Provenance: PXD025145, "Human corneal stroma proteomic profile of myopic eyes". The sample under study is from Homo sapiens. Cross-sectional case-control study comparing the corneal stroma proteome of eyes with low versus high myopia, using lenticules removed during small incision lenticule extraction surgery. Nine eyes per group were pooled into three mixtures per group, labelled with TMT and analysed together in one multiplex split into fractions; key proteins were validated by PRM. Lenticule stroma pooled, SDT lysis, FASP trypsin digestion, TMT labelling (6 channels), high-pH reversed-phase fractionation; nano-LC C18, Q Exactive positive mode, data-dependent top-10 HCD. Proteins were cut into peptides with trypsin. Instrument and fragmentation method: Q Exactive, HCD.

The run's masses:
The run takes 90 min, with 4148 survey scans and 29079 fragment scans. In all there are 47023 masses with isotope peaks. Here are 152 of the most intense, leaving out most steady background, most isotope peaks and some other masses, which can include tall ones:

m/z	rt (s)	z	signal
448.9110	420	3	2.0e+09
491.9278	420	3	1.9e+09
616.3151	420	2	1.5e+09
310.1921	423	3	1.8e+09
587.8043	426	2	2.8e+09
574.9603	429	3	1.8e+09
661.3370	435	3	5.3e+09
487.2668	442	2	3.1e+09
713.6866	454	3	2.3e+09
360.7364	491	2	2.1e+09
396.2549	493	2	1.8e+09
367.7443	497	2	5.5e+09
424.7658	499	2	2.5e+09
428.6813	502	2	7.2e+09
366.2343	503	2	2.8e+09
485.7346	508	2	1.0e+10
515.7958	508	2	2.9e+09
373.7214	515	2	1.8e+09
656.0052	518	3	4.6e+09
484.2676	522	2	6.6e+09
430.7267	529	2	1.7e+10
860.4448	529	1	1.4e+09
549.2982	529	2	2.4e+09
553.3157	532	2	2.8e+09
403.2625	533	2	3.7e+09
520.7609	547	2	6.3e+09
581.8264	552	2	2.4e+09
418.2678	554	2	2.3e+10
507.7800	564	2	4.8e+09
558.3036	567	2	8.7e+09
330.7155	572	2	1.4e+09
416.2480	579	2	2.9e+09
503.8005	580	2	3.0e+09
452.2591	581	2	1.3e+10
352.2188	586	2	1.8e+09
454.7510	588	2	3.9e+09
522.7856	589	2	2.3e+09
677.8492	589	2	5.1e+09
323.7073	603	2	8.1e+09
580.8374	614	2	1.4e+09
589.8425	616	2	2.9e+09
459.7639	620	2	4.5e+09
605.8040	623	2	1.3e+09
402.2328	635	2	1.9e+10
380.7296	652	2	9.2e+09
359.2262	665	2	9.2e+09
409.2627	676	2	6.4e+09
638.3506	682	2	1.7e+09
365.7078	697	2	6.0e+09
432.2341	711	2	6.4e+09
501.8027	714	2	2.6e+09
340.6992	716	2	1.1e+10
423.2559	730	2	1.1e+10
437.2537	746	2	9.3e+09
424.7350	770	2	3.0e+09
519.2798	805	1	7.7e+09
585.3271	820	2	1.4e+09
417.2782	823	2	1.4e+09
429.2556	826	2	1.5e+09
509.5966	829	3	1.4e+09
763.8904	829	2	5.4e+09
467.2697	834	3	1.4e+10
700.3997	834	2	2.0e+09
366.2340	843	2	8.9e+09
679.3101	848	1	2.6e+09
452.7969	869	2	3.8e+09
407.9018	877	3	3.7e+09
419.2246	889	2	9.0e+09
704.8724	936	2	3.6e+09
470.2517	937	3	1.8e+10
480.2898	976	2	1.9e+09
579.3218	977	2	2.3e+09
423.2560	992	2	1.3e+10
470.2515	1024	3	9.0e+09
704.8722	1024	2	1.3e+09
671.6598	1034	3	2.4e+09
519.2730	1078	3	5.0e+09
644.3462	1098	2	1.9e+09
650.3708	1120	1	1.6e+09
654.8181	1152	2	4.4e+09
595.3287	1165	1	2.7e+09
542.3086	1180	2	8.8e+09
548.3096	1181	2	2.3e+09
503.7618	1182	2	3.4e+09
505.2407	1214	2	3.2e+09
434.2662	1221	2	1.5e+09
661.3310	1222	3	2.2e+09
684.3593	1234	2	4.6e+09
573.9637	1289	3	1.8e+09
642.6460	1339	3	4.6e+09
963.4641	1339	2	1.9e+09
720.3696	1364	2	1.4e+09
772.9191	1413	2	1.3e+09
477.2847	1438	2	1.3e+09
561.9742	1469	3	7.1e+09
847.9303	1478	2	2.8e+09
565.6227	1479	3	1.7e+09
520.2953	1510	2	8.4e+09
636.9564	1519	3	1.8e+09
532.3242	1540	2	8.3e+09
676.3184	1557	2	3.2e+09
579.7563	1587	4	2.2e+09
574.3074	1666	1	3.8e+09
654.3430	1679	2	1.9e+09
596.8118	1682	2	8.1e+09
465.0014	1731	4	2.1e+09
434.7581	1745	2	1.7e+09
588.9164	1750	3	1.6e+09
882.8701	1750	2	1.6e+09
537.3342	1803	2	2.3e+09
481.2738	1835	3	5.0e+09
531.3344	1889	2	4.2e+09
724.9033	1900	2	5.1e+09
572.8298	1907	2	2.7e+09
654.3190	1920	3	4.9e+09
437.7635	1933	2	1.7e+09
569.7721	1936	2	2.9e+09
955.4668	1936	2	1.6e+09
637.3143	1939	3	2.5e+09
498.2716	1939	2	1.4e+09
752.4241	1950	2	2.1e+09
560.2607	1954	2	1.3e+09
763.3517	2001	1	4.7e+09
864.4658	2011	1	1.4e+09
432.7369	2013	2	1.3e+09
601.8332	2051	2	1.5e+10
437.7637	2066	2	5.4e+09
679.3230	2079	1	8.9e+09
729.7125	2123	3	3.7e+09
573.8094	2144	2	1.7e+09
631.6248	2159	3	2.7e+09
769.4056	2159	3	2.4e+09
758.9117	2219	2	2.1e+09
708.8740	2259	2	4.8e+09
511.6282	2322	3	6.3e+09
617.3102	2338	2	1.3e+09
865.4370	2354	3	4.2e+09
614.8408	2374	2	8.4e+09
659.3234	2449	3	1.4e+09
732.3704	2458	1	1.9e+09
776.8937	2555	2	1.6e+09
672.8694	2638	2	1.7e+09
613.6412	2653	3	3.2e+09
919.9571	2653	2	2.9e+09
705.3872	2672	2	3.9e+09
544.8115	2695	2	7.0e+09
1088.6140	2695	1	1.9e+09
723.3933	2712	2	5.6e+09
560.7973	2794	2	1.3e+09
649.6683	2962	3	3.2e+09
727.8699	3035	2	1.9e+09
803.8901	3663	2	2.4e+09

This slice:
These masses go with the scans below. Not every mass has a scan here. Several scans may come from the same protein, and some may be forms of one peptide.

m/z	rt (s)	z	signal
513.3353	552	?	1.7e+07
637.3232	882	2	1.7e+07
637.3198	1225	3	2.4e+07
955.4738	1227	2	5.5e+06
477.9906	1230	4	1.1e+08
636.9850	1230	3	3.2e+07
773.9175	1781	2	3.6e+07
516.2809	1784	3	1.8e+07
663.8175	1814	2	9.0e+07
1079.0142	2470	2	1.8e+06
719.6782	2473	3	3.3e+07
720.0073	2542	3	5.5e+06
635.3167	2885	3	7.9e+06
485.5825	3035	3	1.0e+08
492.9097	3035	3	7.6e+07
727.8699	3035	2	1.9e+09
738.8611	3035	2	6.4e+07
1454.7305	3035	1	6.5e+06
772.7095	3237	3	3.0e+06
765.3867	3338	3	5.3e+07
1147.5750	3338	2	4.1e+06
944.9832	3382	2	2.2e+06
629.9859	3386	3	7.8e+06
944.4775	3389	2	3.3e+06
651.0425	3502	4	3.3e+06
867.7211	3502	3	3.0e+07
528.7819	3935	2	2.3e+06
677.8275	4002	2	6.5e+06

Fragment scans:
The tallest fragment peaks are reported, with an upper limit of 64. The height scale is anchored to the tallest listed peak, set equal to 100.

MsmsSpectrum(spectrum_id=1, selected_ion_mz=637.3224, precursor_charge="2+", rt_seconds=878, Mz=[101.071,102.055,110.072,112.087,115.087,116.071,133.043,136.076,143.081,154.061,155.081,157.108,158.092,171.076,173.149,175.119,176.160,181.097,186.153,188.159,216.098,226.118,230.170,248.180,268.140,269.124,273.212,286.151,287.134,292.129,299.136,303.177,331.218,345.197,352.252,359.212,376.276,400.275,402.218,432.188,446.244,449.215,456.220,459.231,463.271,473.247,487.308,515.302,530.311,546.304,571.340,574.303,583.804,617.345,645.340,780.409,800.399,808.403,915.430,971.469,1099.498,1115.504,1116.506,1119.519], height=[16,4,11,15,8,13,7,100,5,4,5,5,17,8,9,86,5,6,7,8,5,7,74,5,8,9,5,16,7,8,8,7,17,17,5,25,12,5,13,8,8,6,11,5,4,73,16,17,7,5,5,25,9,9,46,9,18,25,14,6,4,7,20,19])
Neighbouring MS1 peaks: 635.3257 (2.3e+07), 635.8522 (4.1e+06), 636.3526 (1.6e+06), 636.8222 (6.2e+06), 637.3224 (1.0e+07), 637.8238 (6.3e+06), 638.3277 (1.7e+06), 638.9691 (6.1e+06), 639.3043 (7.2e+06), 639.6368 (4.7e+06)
Peaks accounted for:
y1: 175.119
y2: 303.177
y7: 915.430
b1: 359.212
b2: 446.244
b3: 574.303
b4: 645.340
b5: 808.403
b6: 971.469
y1-H2O: 157.108
y1-NH3: 158.092
y2-NH3: 286.151
y3-NH3: 449.215
a1: 331.218
a3: 546.304
a4: 617.345
a5: 780.409
internal SQ: 216.098
internal SQA-H2O: 269.124
internal SQA: 287.134
internal YQ: 292.129
Imm-Q: 101.071
Imm-E: 102.055
Imm-R-NH3: 112.087
Imm-Y: 136.076
intact tag: 230.170
Possible sequences:
1. [TMT6plex]-ESQAYYQR [0.99]

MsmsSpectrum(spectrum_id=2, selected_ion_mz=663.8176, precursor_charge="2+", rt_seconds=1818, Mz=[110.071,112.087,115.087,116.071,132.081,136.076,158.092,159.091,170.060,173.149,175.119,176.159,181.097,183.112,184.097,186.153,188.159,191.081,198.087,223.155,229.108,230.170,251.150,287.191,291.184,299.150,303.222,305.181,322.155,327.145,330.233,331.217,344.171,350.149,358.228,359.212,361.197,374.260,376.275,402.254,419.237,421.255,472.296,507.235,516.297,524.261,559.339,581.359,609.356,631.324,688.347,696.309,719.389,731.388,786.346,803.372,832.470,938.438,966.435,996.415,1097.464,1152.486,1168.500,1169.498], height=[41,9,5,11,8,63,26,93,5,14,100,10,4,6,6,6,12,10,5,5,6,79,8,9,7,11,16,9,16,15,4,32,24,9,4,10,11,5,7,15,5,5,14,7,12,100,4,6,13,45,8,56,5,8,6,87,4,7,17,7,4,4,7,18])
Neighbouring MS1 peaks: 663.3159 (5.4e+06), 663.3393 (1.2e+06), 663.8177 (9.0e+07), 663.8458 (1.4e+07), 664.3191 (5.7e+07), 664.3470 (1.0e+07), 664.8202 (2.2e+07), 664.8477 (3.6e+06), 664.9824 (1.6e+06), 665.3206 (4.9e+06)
Peaks accounted for:
y1: 175.119
y2: 361.197
y3: 524.261
y5: 696.309
y8: 996.415
b1: 331.217
b2: 402.254
b3: 516.297
b4: 631.324
b5: 688.347
b6: 803.372
b7: 966.435
y1-NH3: 158.092
y2-NH3: 344.171
y3-NH3: 507.235
b6-NH3: 786.346
a1: 303.222
a2: 374.260
a7: 938.438
internal YW-CO: 322.155
internal YW: 350.149
Imm-R-NH3: 112.087
Imm-Y: 136.076
Imm-W: 159.091
intact tag: 230.170
Possible sequences:
1. [TMT6plex]-TANDGDYWR [0.99]

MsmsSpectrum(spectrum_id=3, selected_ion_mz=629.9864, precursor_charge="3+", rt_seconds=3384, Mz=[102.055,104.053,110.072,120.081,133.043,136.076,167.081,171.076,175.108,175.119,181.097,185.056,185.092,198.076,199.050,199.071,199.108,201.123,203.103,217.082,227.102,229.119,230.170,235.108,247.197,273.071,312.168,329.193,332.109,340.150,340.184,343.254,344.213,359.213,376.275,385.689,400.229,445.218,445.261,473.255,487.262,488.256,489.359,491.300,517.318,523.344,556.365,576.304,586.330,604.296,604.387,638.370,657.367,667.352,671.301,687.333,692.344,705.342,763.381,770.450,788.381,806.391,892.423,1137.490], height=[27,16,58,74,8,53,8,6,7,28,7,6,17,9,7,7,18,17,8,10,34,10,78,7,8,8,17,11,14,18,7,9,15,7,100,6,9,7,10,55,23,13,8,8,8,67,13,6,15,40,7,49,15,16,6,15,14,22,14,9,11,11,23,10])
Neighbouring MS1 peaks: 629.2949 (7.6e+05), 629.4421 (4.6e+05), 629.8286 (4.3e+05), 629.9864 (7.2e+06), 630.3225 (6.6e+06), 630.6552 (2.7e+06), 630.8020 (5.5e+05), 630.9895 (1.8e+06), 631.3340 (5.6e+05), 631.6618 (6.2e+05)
Peaks accounted for:
y1: 376.275
y2: 523.344
y3: 638.370
b1: 344.213
b2: 473.255
b3: 604.296
b4: 705.342
b5: 806.391
b8: 1137.490
b4-H2O: 687.333
b5-H2O: 788.381
a2: 445.261
a3: 576.304
internal TT-CO: 175.108
internal TT-H2O: 185.092
internal TD-H2O: 199.071
internal DL-CO: 201.123
internal TT: 203.103
internal TD: 217.082
internal DL: 229.119
internal TDD: 332.109
Imm-E: 102.055
Imm-M: 104.053
Imm-F: 120.081
intact tag: 230.170
Possible sequences:
1. [TMT6plex]-NEMTTTDDLDFK[TMT6plex] [0.99]

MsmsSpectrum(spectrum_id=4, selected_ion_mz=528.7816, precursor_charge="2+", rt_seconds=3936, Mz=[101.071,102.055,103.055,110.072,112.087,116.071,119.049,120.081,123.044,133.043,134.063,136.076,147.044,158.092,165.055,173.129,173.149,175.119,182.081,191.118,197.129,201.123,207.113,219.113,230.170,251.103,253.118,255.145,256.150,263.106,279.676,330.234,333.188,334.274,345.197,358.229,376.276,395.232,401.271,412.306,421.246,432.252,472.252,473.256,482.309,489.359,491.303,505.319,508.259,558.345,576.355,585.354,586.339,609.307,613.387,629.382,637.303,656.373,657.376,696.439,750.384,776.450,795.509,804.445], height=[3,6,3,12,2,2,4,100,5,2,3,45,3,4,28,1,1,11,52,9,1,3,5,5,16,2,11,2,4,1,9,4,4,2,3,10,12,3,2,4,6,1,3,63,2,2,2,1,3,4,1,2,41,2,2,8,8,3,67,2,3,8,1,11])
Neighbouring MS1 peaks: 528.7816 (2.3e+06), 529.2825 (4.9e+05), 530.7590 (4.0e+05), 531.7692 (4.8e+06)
Peaks accounted for:
y1: 182.081
y2: 253.118
b1: 358.229
b2: 473.256
b3: 586.339
b4: 657.376
b5: 804.445
a1: 330.234
a3: 558.345
a4: 629.382
a5: 776.450
internal AF-CO: 191.118
internal AF: 219.113
Imm-Q: 101.071
Imm-F: 120.081
Imm-Y: 136.076
intact tag: 230.170
Possible sequences:
1. [TMT6plex]-QDIAFAY [0.95]

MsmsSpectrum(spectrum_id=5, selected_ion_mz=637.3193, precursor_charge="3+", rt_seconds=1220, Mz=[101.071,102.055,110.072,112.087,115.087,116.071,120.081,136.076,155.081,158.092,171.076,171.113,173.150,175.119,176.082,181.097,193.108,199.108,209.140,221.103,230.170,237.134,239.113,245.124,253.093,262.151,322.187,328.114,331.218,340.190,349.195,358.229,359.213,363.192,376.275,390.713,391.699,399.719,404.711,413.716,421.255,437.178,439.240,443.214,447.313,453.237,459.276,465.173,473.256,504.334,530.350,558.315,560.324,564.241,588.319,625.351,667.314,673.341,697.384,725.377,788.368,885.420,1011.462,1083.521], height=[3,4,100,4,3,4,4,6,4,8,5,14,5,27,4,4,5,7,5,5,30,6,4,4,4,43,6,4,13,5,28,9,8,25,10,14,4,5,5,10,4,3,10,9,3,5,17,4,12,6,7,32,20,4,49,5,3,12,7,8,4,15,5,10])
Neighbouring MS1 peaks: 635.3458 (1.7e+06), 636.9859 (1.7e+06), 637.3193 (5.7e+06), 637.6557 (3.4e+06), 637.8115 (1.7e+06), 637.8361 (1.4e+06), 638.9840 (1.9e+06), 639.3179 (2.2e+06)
Peaks accounted for:
y1: 175.119
y2: 322.187
y3: 421.255
y4: 558.315
y5: 673.341
y6: 788.368
y7: 885.420
y7 2+: 443.214
y9: 1083.521
b1: 331.218
b2: 459.276
b3: 588.319
b4: 725.377
b4 2+: 363.192
b5 2+: 413.716
y1-NH3: 158.092
b5-H2O 2+: 404.711
b6-H2O 2+: 453.237
b10-H2O 2+: 667.314
a3: 560.324
a4: 697.384
internal TP-CO: 171.113
internal TP-H2O: 181.097
internal TP: 199.108
internal HV-CO: 209.140
internal HT-H2O: 221.103
internal HV: 237.134
internal HT: 239.113
internal DH: 253.093
internal PDD: 328.114
internal PDDH: 465.173
internal PDDHV: 564.241
Imm-Q: 101.071
Imm-E: 102.055
Imm-H: 110.072
Imm-R-NH3: 112.087
Imm-F: 120.081
intact tag: 230.170
Possible sequences:
1. [TMT6plex]-TQEHTPTPDDHVFR at M+1 [0.99]

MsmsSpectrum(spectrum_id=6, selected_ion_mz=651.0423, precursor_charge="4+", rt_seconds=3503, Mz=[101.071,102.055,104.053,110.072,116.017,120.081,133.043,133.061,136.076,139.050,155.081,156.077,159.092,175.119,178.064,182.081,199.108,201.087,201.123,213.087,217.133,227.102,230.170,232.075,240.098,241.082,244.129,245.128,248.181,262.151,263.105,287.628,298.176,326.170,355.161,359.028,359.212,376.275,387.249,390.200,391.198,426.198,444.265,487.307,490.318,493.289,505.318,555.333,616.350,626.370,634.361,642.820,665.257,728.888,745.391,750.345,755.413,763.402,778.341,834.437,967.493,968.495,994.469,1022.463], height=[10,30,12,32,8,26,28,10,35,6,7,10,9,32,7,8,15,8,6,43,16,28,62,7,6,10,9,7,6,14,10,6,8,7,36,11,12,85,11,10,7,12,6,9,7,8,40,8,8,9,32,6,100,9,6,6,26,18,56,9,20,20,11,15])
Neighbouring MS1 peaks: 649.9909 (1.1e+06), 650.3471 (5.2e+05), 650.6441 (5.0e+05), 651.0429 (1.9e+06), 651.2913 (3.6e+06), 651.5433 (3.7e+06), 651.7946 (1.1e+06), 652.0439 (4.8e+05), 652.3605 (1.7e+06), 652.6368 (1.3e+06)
Peaks accounted for:
y1: 376.275
y2: 505.318
y3: 634.361
y4: 763.402
y5: 834.437
y6: 994.469
b1: 390.200
b3: 665.257
b4: 778.341
b6: 1022.463
y2-H2O: 487.307
y3-H2O: 616.350
y4-H2O: 745.391
a4: 750.345
internal DLP: 326.170
internal PEQ: 355.161
internal PEQA: 426.198
Imm-Q: 101.071
Imm-E: 102.055
Imm-F: 120.081
Imm-C(cam): 133.043
intact tag: 230.170
Possible sequences:
1. [TMT6plex]-C[Carbamidomethyl]C[Carbamidomethyl]DLPFPEQAC[Carbamidomethyl]C[Carbamidomethyl]AEEEK[TMT6plex] [0.99]

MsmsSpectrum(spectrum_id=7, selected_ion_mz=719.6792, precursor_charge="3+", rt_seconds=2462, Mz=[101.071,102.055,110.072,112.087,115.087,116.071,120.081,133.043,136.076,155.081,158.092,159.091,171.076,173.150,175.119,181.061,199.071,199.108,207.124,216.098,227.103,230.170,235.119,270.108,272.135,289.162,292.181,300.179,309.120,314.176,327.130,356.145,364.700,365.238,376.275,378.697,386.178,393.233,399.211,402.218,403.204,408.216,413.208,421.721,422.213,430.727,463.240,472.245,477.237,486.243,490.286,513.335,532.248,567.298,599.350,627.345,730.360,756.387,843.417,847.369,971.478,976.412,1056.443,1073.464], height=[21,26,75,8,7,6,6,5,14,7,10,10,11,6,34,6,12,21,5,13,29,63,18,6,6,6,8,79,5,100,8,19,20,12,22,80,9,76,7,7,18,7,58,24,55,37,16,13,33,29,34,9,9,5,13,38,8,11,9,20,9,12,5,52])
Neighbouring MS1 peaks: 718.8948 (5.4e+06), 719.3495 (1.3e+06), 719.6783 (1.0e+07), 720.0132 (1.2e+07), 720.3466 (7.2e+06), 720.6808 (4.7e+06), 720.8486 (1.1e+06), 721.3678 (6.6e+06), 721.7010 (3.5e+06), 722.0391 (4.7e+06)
Peaks accounted for:
y1: 175.119
y2: 289.162
y3: 403.204
y4: 532.248
y6: 847.369
y7: 976.412
y8: 1073.464
b1: 393.233
b2: 490.286
b3: 627.345
b3 2+: 314.176
b4: 756.387
b4 2+: 378.697
b5: 843.417
b5 2+: 422.213
b6: 971.478
b6 2+: 486.243
y1-NH3: 158.092
y2-NH3: 272.135
y3-NH3: 386.178
y8-NH3: 1056.443
b5-H2O 2+: 413.208
b6-H2O 2+: 477.237
a1: 365.238
a3: 599.350
internal PE-CO: 199.108
internal PH-CO: 207.124
internal SQ: 216.098
internal PE: 227.103
internal PH: 235.119
internal PEE: 356.145
Imm-Q: 101.071
Imm-E: 102.055
Imm-H: 110.072
Imm-R-NH3: 112.087
Imm-Y: 136.076
Imm-W: 159.091
intact tag: 230.170
Possible sequences:
1. [TMT6plex]-YPHESQLPEEWENNR [0.99]

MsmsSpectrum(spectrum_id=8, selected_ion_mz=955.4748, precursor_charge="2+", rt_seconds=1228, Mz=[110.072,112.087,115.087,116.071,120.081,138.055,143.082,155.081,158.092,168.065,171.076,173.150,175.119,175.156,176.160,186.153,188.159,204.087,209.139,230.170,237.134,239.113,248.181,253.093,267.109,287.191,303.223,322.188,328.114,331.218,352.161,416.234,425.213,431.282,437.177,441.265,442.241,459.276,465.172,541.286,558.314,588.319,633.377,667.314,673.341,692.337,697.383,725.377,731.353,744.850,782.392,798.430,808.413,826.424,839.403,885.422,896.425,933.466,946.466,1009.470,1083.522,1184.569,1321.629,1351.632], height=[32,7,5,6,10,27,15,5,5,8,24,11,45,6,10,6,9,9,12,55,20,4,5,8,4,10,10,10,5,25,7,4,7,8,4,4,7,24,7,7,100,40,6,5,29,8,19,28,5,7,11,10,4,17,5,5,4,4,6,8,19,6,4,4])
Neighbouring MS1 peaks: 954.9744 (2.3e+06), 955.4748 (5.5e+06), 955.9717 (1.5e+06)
Peaks accounted for:
y1: 175.119
y2: 322.188
y4: 558.314
y5: 673.341
y7: 885.422
y9: 1083.522
y10: 1184.569
y11: 1321.629
b1: 331.218
b2: 459.276
b3: 588.319
b4: 725.377
b5: 826.424
b10: 1351.632
b11 2+: 744.850
y1-NH3: 158.092
y4-NH3: 541.286
b2-H2O: 441.265
b5-H2O: 808.413
b10-H2O 2+: 667.314
a1: 303.223
a2: 431.282
a4: 697.383
a5: 798.430
prec-NH3 2+: 946.466
internal HV-CO: 209.139
internal HV: 237.134
internal HT: 239.113
internal DH: 253.093
internal EH: 267.109
internal PDD: 328.114
internal DHV: 352.161
internal PDDH: 465.172
Imm-H: 110.072
Imm-R-NH3: 112.087
Imm-F: 120.081
intact tag: 230.170
Possible sequences:
1. [TMT6plex]-TQEHTPTPDDHVFR at M+1 [0.99]

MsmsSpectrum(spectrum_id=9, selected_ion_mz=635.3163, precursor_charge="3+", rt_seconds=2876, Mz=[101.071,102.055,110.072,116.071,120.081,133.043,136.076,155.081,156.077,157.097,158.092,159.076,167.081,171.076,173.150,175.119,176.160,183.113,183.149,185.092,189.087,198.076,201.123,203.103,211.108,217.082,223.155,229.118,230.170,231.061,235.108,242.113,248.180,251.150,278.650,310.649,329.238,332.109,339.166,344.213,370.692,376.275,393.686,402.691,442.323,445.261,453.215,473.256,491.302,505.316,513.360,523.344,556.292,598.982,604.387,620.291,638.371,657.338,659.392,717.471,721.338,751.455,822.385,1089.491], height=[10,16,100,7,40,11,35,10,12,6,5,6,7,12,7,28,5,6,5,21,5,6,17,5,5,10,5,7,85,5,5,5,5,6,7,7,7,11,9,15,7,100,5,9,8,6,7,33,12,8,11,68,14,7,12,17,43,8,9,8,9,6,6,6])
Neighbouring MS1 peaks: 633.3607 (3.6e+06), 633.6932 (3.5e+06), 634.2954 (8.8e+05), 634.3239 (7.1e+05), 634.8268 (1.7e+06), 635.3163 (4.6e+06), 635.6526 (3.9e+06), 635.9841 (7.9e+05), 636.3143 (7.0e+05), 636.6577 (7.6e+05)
Against scan 3, the neutral mass is about 15.99 Da heavier. The peaks in common include that scan's b1, b2, y1, y2 and y3. Shifted by that mass: scan 3's b3 to 620.291, b4 to 721.338, b5 to 822.385.
Peaks accounted for:
y1: 376.275
y2: 523.344
y3: 638.371
y4: 751.455
b1: 344.213
b2: 473.256
b3: 620.291
b4: 721.338
b5: 822.385
b3-CH4SO: 556.292
b4-CH4SO: 657.338
b8-CH4SO: 1089.491
a2: 445.261
internal TDD: 332.109
Imm-E: 102.055
Imm-F: 120.081
intact tag: 230.170
Possible sequences:
1. [TMT6plex]-NEM[Oxidation]TTTDDLDFK[TMT6plex] [0.99]

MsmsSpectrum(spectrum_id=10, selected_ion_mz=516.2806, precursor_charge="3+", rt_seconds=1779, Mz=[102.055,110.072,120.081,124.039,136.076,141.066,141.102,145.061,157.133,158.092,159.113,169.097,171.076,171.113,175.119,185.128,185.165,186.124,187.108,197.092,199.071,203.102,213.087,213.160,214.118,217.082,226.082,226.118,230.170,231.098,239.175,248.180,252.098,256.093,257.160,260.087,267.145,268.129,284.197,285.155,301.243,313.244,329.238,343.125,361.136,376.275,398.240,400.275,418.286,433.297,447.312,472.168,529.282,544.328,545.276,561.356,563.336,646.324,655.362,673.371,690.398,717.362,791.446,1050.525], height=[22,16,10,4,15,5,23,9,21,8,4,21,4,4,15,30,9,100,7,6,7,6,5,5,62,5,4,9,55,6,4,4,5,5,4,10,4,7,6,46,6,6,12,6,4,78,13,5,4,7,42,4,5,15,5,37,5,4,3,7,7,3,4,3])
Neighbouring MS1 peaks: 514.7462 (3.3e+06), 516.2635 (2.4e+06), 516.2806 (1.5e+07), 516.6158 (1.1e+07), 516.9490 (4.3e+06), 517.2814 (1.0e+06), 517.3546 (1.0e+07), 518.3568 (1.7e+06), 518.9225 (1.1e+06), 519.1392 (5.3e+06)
Peaks accounted for:
y1: 376.275
y2: 447.312
y3: 561.356
y4: 690.398
y5: 791.446
y8: 1050.525
b2: 214.118
b3: 285.155
b4: 398.240
y3-NH3: 544.328
y4-NH3: 673.371
b2-NH3: 197.092
b3-H2O: 267.145
b3-NH3: 268.129
a2: 186.124
a3: 257.160
internal SG: 145.061
internal AL-CO: 157.133
internal VS-CO: 159.113
internal VS-H2O: 169.097
internal VA: 171.113
internal AL: 185.128
internal LV-CO: 185.165
internal VS: 187.108
internal DT-H2O: 199.071
internal TE-CO: 203.102
internal TE-H2O: 213.087
internal LV: 213.160
internal DT: 217.082
internal TE: 231.098
internal SGD: 260.087
internal VAL: 284.197
internal SGDT: 361.136
Imm-E: 102.055
intact tag: 230.170
Possible sequences:
1. NVALVSGDTENAK[TMT6plex] [0.99]

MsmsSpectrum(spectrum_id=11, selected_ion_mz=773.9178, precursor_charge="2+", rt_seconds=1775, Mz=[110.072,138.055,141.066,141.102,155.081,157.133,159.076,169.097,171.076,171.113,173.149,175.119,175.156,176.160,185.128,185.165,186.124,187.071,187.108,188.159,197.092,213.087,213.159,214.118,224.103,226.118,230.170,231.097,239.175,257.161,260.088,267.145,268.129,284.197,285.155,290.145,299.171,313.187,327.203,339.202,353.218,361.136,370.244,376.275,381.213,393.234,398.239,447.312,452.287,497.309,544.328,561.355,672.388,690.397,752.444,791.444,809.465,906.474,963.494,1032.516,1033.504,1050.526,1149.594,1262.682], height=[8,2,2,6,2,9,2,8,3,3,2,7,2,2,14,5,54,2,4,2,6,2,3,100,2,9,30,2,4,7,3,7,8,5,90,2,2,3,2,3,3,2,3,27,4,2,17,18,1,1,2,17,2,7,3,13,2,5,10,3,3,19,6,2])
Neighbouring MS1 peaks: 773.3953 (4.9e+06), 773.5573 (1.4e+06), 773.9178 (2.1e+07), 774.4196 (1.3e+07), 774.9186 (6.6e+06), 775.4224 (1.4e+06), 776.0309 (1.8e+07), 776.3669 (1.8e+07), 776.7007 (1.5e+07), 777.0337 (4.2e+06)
Same neutral mass as scan 10, at another charge and at about the same time. Shared peaks include that scan's b3, b4, y1, y2, y3, y4, y5 and y8.
Peaks accounted for:
y1: 376.275
y2: 447.312
y3: 561.355
y4: 690.397
y5: 791.444
y6: 906.474
y7: 963.494
y8: 1050.526
y9: 1149.594
y10: 1262.682
b2: 214.118
b3: 285.155
b4: 398.239
b5: 497.309
y3-NH3: 544.328
y4-H2O: 672.388
y8-H2O: 1032.516
y8-NH3: 1033.504
b2-NH3: 197.092
b3-H2O: 267.145
b3-NH3: 268.129
b4-NH3: 381.213
a2: 186.124
a3: 257.161
a4: 370.244
internal AL-CO: 157.133
internal VS-H2O: 169.097
internal VA: 171.113
internal AL: 185.128
internal LV-CO: 185.165
internal VS: 187.108
internal TE-H2O: 213.087
internal LV: 213.159
internal TE: 231.097
internal SGD: 260.088
internal VAL: 284.197
internal SGDT: 361.136
intact tag: 230.170
Possible sequences:
1. NVALVSGDTENAK[TMT6plex] [0.99]

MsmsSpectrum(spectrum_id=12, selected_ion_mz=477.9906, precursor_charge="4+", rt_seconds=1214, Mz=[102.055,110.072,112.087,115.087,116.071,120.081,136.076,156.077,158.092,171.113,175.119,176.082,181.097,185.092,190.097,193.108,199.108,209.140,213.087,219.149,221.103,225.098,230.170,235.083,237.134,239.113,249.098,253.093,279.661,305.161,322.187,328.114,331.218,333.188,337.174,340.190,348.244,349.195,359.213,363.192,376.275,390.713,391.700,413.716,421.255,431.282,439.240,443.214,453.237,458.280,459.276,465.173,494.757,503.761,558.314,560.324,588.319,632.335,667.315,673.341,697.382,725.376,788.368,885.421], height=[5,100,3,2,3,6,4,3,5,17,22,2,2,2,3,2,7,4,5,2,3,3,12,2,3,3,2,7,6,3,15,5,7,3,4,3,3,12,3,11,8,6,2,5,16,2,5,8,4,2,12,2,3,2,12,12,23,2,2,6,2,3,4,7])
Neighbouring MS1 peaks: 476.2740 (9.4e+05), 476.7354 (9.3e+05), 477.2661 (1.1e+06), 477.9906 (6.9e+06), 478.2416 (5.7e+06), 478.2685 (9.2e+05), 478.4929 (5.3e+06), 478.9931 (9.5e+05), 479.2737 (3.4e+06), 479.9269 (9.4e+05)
Peaks accounted for:
y1: 175.119
y2: 322.187
y3: 421.255
y4: 558.314
y4 2+: 279.661
y5: 673.341
y5 2+: 337.174
y6: 788.368
y7: 885.421
y7 2+: 443.214
b1: 331.218
b2: 459.276
b3: 588.319
b4: 725.376
b4 2+: 363.192
b5 2+: 413.716
y1-NH3: 158.092
y2-NH3: 305.161
b6-H2O 2+: 453.237
b7-H2O 2+: 503.761
b10-H2O 2+: 667.315
a2: 431.282
a3: 560.324
a4: 697.382
internal TP-CO: 171.113
internal TP-H2O: 181.097
internal PD-CO: 185.092
internal TP: 199.108
internal HV-CO: 209.140
internal PD: 213.087
internal HT-H2O: 221.103
internal DH-CO: 225.098
internal HV: 237.134
internal HT: 239.113
internal DH: 253.093
internal PDD: 328.114
internal PDDH: 465.173
Imm-E: 102.055
Imm-H: 110.072
Imm-R-NH3: 112.087
Imm-F: 120.081
intact tag: 230.170
Possible sequences:
1. [TMT6plex]-TQEHTPTPDDHVFR [0.99]

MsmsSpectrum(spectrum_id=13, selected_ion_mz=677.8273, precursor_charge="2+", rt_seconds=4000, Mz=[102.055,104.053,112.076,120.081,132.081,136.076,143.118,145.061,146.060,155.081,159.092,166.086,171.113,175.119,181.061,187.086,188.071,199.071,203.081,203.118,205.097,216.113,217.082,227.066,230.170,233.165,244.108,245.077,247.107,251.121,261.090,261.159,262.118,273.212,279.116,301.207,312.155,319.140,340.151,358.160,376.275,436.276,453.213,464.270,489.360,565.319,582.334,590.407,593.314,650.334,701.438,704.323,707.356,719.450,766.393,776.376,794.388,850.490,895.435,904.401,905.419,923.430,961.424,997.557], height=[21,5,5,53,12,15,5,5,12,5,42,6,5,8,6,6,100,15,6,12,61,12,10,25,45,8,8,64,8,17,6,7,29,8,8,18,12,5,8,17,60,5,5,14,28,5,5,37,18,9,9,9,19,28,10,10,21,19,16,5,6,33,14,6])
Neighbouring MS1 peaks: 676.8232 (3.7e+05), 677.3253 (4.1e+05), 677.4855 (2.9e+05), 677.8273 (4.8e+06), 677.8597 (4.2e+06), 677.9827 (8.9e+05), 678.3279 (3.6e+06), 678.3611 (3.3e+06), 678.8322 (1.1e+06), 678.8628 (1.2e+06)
Peaks accounted for:
y1: 205.097
y2: 262.118
y3: 319.140
b1: 301.207
b2: 464.270
b3: 593.314
b4: 650.334
b5: 707.356
b6: 794.388
b7: 923.430
y1-H2O: 187.086
y2-H2O: 244.108
b6-H2O: 776.376
b7-H2O: 905.419
a1: 273.212
a2: 436.276
a3: 565.319
a6: 766.393
a7: 895.435
Imm-E: 102.055
Imm-Y: 136.076
Imm-W: 159.092
intact tag: 230.170
Possible sequences:
1. [TMT6plex]-AYEGGSELGGW [0.99]

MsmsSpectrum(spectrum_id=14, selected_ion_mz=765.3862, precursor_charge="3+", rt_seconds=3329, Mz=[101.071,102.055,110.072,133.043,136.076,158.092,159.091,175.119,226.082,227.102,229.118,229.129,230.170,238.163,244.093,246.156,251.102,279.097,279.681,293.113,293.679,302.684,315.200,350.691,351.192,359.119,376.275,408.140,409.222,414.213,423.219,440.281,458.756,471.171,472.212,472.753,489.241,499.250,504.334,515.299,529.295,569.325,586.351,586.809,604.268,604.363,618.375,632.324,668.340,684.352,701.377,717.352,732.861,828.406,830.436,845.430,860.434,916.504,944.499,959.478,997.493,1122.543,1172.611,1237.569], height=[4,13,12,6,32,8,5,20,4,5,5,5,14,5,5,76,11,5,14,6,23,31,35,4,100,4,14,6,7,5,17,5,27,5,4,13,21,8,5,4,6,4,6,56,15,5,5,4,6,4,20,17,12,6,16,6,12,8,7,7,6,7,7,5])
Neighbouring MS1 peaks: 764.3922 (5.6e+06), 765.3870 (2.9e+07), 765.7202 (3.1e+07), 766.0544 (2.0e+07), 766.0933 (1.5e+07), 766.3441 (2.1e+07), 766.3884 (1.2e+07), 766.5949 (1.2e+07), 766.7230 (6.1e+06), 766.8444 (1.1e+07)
Peaks accounted for:
y1: 175.119
y2: 246.156
y4: 489.241
y5: 604.268
y6: 717.352
y7: 830.436
y8: 959.478
y9: 1122.543
y10: 1237.569
b3: 586.351
b3 2+: 293.679
b4: 701.377
b4 2+: 351.192
b6: 845.430
b6 2+: 423.219
b7: 944.499
b7 2+: 472.753
b8 2+: 529.295
b9: 1172.611
b9 2+: 586.809
b10 2+: 668.340
b11 2+: 732.861
y1-NH3: 158.092
y2-NH3: 229.129
y4-NH3: 472.212
b2-NH3: 440.281
b3-NH3: 569.325
b4-NH3: 684.352
b6-NH3: 828.406
b6-H2O 2+: 414.213
a7: 916.504
internal ID: 229.118
internal DQ: 244.093
internal DY-CO: 251.102
internal DY: 279.097
internal YE: 293.113
internal DQD: 359.119
internal DYE: 408.140
Imm-Q: 101.071
Imm-E: 102.055
Imm-Y: 136.076
intact tag: 230.170
Possible sequences:
1. [TMT6plex]-RAEDGSVIDYELIDQDAR [0.99]

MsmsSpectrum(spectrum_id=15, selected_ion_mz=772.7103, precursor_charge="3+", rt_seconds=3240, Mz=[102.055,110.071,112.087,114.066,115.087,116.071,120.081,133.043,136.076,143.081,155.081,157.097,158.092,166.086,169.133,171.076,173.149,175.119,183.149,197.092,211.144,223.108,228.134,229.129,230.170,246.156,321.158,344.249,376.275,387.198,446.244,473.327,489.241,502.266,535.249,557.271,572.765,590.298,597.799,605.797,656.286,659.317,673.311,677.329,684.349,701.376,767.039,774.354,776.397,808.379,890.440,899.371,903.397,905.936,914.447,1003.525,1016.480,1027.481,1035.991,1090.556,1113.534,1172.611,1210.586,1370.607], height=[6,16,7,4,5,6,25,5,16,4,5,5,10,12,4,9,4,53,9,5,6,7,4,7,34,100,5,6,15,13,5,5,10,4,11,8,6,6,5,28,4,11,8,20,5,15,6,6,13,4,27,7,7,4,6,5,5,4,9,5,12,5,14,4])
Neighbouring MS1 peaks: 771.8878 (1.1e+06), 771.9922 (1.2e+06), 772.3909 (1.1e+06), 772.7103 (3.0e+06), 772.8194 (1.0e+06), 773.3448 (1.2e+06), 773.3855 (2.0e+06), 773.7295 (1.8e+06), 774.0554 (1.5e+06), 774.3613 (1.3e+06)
Peaks accounted for:
y1: 175.119
y2: 246.156
y4: 489.241
y9 2+: 572.765
y14 2+: 808.379
b4: 701.376
b9: 1172.611
b14 2+: 914.447
b16 2+: 1035.991
y1-NH3: 158.092
y2-NH3: 229.129
b4-NH3: 684.349
b14-NH3 2+: 905.936
b16-NH3 2+: 1027.481
prec-NH3 3+: 767.039
Imm-E: 102.055
Imm-R-NH3: 112.087
Imm-Y: 136.076
intact tag: 230.170
Possible sequences:
1. [TMT6plex]-RAEDGSVIDYELIDQDAR + a sodium ion in place of a proton (+21.982 Da) (site open) [0.35]

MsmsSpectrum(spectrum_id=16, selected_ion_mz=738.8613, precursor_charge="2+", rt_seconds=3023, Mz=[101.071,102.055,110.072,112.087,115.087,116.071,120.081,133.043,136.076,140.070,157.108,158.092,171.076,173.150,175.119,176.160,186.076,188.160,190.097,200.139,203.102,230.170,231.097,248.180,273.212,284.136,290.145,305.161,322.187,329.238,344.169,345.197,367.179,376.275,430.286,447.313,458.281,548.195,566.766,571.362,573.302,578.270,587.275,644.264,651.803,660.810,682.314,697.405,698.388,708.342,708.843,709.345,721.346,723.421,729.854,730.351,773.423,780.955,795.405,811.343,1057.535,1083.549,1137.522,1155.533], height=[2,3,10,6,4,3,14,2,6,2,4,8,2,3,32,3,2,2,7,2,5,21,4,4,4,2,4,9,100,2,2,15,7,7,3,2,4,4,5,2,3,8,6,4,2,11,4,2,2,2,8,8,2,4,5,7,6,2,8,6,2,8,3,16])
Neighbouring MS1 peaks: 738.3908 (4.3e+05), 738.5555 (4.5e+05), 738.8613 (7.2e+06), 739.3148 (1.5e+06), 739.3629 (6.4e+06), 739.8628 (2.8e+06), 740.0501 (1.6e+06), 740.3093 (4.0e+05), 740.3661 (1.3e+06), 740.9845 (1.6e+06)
Peaks accounted for:
y1: 175.119
y2: 322.187
y6: 682.314
y10 2+: 566.766
b1: 345.197
b2: 458.281
b3: 571.362
b5: 795.405
b9: 1155.533
y1-H2O: 157.108
y1-NH3: 158.092
y2-NH3: 305.161
b9-H2O: 1137.522
a2: 430.286
prec-H2O 2+: 729.854
prec-NH3 2+: 730.351
Imm-R-NH3: 112.087
Imm-F: 120.081
intact tag: 230.170
Possible sequences:
1. [TMT6plex]-DIISDTSGDFR + a sodium ion in place of a proton (+21.982 Da) (site open) [0.90]

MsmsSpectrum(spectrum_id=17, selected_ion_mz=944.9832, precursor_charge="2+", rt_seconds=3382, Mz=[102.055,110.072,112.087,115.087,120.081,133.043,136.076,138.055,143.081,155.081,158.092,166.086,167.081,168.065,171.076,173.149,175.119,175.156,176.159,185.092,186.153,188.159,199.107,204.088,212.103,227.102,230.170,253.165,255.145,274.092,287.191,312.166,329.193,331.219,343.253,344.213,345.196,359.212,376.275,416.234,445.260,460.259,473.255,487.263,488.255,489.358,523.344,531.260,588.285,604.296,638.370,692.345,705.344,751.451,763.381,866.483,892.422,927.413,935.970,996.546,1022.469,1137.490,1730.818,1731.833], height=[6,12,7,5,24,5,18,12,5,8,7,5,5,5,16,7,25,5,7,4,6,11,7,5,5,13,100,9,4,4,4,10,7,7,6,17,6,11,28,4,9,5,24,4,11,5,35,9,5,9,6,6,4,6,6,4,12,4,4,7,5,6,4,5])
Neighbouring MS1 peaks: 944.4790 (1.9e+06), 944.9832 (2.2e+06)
Peaks accounted for:
y1: 376.275
y2: 523.344
y3: 638.370
y4: 751.451
y5: 866.483
b1: 344.213
b2: 473.255
b3: 604.296
b4: 705.344
b7: 1022.469
b8: 1137.490
a2: 445.260
Imm-E: 102.055
Imm-F: 120.081
intact tag: 230.170
Possible sequences:
1. [TMT6plex]-NEMTTTDDLDFK[TMT6plex] at M+1 [0.90]

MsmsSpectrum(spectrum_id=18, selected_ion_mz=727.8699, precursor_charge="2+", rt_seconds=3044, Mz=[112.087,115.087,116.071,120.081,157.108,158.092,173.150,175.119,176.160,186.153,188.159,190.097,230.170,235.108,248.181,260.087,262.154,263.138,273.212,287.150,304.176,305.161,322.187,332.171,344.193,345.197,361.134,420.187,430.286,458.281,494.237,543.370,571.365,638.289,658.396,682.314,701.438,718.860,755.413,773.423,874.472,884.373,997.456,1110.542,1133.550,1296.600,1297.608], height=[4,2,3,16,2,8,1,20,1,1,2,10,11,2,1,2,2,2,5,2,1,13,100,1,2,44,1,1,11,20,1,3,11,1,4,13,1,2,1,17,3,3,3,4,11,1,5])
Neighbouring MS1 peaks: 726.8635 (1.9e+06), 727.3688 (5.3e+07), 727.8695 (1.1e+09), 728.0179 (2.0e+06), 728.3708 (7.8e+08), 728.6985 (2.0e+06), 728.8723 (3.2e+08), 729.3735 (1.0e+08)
Against scan 16, this peptide measures about 21.98 Da lighter. The peaks in common include that scan's b1, b2, b3, y1, y2 and y6. Moved by the same mass: scan 16's b5 to 773.423, b9 to 1133.550.
Peaks accounted for:
y1: 175.119
y2: 322.187
y4: 494.237
y6: 682.314
y8: 884.373
y9: 997.456
y10: 1110.542
b1: 345.197
b2: 458.281
b3: 571.365
b4: 658.396
b5: 773.423
b6: 874.472
b9: 1133.550
y1-H2O: 157.108
y1-NH3: 158.092
y2-H2O: 304.176
y2-NH3: 305.161
y3-NH3: 420.187
b5-H2O: 755.413
a2: 430.286
a3: 543.370
prec-H2O 2+: 718.860
internal SGD: 260.087
internal DTSG: 361.134
Imm-R-NH3: 112.087
Imm-F: 120.081
intact tag: 230.170
Possible sequences:
1. [TMT6plex]-DIISDTSGDFR [0.99]

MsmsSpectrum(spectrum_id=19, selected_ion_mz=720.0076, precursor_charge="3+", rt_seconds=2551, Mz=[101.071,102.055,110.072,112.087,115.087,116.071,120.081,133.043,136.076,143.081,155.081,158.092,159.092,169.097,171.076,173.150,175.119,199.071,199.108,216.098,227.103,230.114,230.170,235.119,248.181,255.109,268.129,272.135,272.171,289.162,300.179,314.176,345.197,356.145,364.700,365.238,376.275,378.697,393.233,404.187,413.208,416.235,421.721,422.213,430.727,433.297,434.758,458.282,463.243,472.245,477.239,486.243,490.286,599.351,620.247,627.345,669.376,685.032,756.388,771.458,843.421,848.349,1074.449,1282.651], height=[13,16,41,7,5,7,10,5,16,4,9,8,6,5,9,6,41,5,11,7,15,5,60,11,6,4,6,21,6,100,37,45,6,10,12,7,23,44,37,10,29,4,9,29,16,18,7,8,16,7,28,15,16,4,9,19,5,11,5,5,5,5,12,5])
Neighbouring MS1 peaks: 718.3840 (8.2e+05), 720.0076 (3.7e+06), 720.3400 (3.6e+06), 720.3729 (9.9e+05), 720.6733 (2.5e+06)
Compared with scan 7, the neutral mass is about 0.99 Da heavier. The peaks in common include that scan's b3 2+, b4, b4 2+, b5, b5 2+, b6 2+, y1 and y2. Moved by the same mass: that scan's y3 to 404.187, y6 to 848.349, y8 to 1074.449.
Peaks accounted for:
y1: 175.119
y2: 289.162
y3: 404.187
y6: 848.349
y8: 1074.449
b1: 393.233
b2: 490.286
b3: 627.345
b3 2+: 314.176
b4: 756.388
b4 2+: 378.697
b5: 843.421
b5 2+: 422.213
b6 2+: 486.243
y1-NH3: 158.092
y2-NH3: 272.135
b5-H2O 2+: 413.208
b6-H2O 2+: 477.239
a1: 365.238
a3: 599.351
internal PE-CO: 199.108
internal SQ: 216.098
internal PE: 227.103
internal PH: 235.119
internal PEE: 356.145
Imm-Q: 101.071
Imm-E: 102.055
Imm-H: 110.072
Imm-R-NH3: 112.087
Imm-Y: 136.076
Imm-W: 159.092
intact tag: 230.170
Possible sequences:
1. [TMT6plex]-YPHESQLPEEWEN[Deamidated]NR [0.99]

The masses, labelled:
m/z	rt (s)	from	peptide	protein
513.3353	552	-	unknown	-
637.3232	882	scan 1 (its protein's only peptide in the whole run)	[TMT6plex]-ESQAYYQR	PRNP (rests on one peptide)
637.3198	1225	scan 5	[TMT6plex]-TQEHTPTPDDHVFR at M+1	CPXM2
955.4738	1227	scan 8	[TMT6plex]-TQEHTPTPDDHVFR at M+1	CPXM2
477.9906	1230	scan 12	[TMT6plex]-TQEHTPTPDDHVFR	CPXM2
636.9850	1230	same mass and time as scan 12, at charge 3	[TMT6plex]-TQEHTPTPDDHVFR	CPXM2
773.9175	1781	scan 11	NVALVSGDTENAK[TMT6plex]	ECM1
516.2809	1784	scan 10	NVALVSGDTENAK[TMT6plex]	ECM1
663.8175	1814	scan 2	[TMT6plex]-TANDGDYWR	CPXM2
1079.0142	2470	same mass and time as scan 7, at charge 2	[TMT6plex]-YPHESQLPEEWENNR	CPXM2
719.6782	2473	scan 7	[TMT6plex]-YPHESQLPEEWENNR	CPXM2
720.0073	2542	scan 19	[TMT6plex]-YPHESQLPEEWEN[Deamidated]NR	CPXM2
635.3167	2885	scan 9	[TMT6plex]-NEM[Oxidation]TTTDDLDFK[TMT6plex]	CPXM2
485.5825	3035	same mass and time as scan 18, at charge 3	[TMT6plex]-DIISDTSGDFR	ANXA2 (or a close relative)
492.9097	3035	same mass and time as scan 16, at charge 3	[TMT6plex]-DIISDTSGDFR with a sodium ion in place of a proton (+21.982 Da); the site is not settled	ANXA2 (or a close relative)
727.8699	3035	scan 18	[TMT6plex]-DIISDTSGDFR	ANXA2 (or a close relative)
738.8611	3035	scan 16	[TMT6plex]-DIISDTSGDFR + a sodium ion in place of a proton (+21.982 Da) (site open)	ANXA2 (or a close relative)
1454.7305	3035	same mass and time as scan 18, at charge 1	[TMT6plex]-DIISDTSGDFR	ANXA2 (or a close relative)
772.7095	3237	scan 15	[TMT6plex]-RAEDGSVIDYELIDQDAR with a sodium ion in place of a proton (+21.982 Da) (unlocalised) (only a guess)	ANXA2, if the peptide is right
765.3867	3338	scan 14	[TMT6plex]-RAEDGSVIDYELIDQDAR	ANXA2
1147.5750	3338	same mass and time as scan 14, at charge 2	[TMT6plex]-RAEDGSVIDYELIDQDAR	ANXA2
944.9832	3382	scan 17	[TMT6plex]-NEMTTTDDLDFK[TMT6plex] at M+1	CPXM2
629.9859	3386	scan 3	[TMT6plex]-NEMTTTDDLDFK[TMT6plex]	CPXM2
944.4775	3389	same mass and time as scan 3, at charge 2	[TMT6plex]-NEMTTTDDLDFK[TMT6plex]	CPXM2
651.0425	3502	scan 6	[TMT6plex]-C[Carbamidomethyl]C[Carbamidomethyl]DLPFPEQAC[Carbamidomethyl]C[Carbamidomethyl]AEEEK[TMT6plex]	ECM1
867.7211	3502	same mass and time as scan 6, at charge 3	[TMT6plex]-C[Carbamidomethyl]C[Carbamidomethyl]DLPFPEQAC[Carbamidomethyl]C[Carbamidomethyl]AEEEK[TMT6plex]	ECM1
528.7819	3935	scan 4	[TMT6plex]-QDIAFAY	ANXA2
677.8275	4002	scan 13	[TMT6plex]-AYEGGSELGGW	CPXM2

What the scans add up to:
- Scans 2, 3, 5, 7, 8, 9, 12, 13, 17 and 19: 5 peptides of Inactive carboxypeptidase-like protein X2 (CPXM2, Q8N436). These scans cover residues 306-317, 430-440, 536-549, 616-630 and 672-680 of its 756 residues.
- Scans 4, 14, 16 and 18: 3 peptides of Annexin A2 (ANXA2, P07355). These scans cover residues 69-75, 158-168 and 179-196 of its 339 residues. 1 of the peptides could also come from a close relative. Scan 15 may belong here too.
- Scans 6, 10 and 11: 2 peptides of Extracellular matrix protein 1 (ECM1, Q16610). These scans cover residues 449-465 and 506-518 of its 540 residues.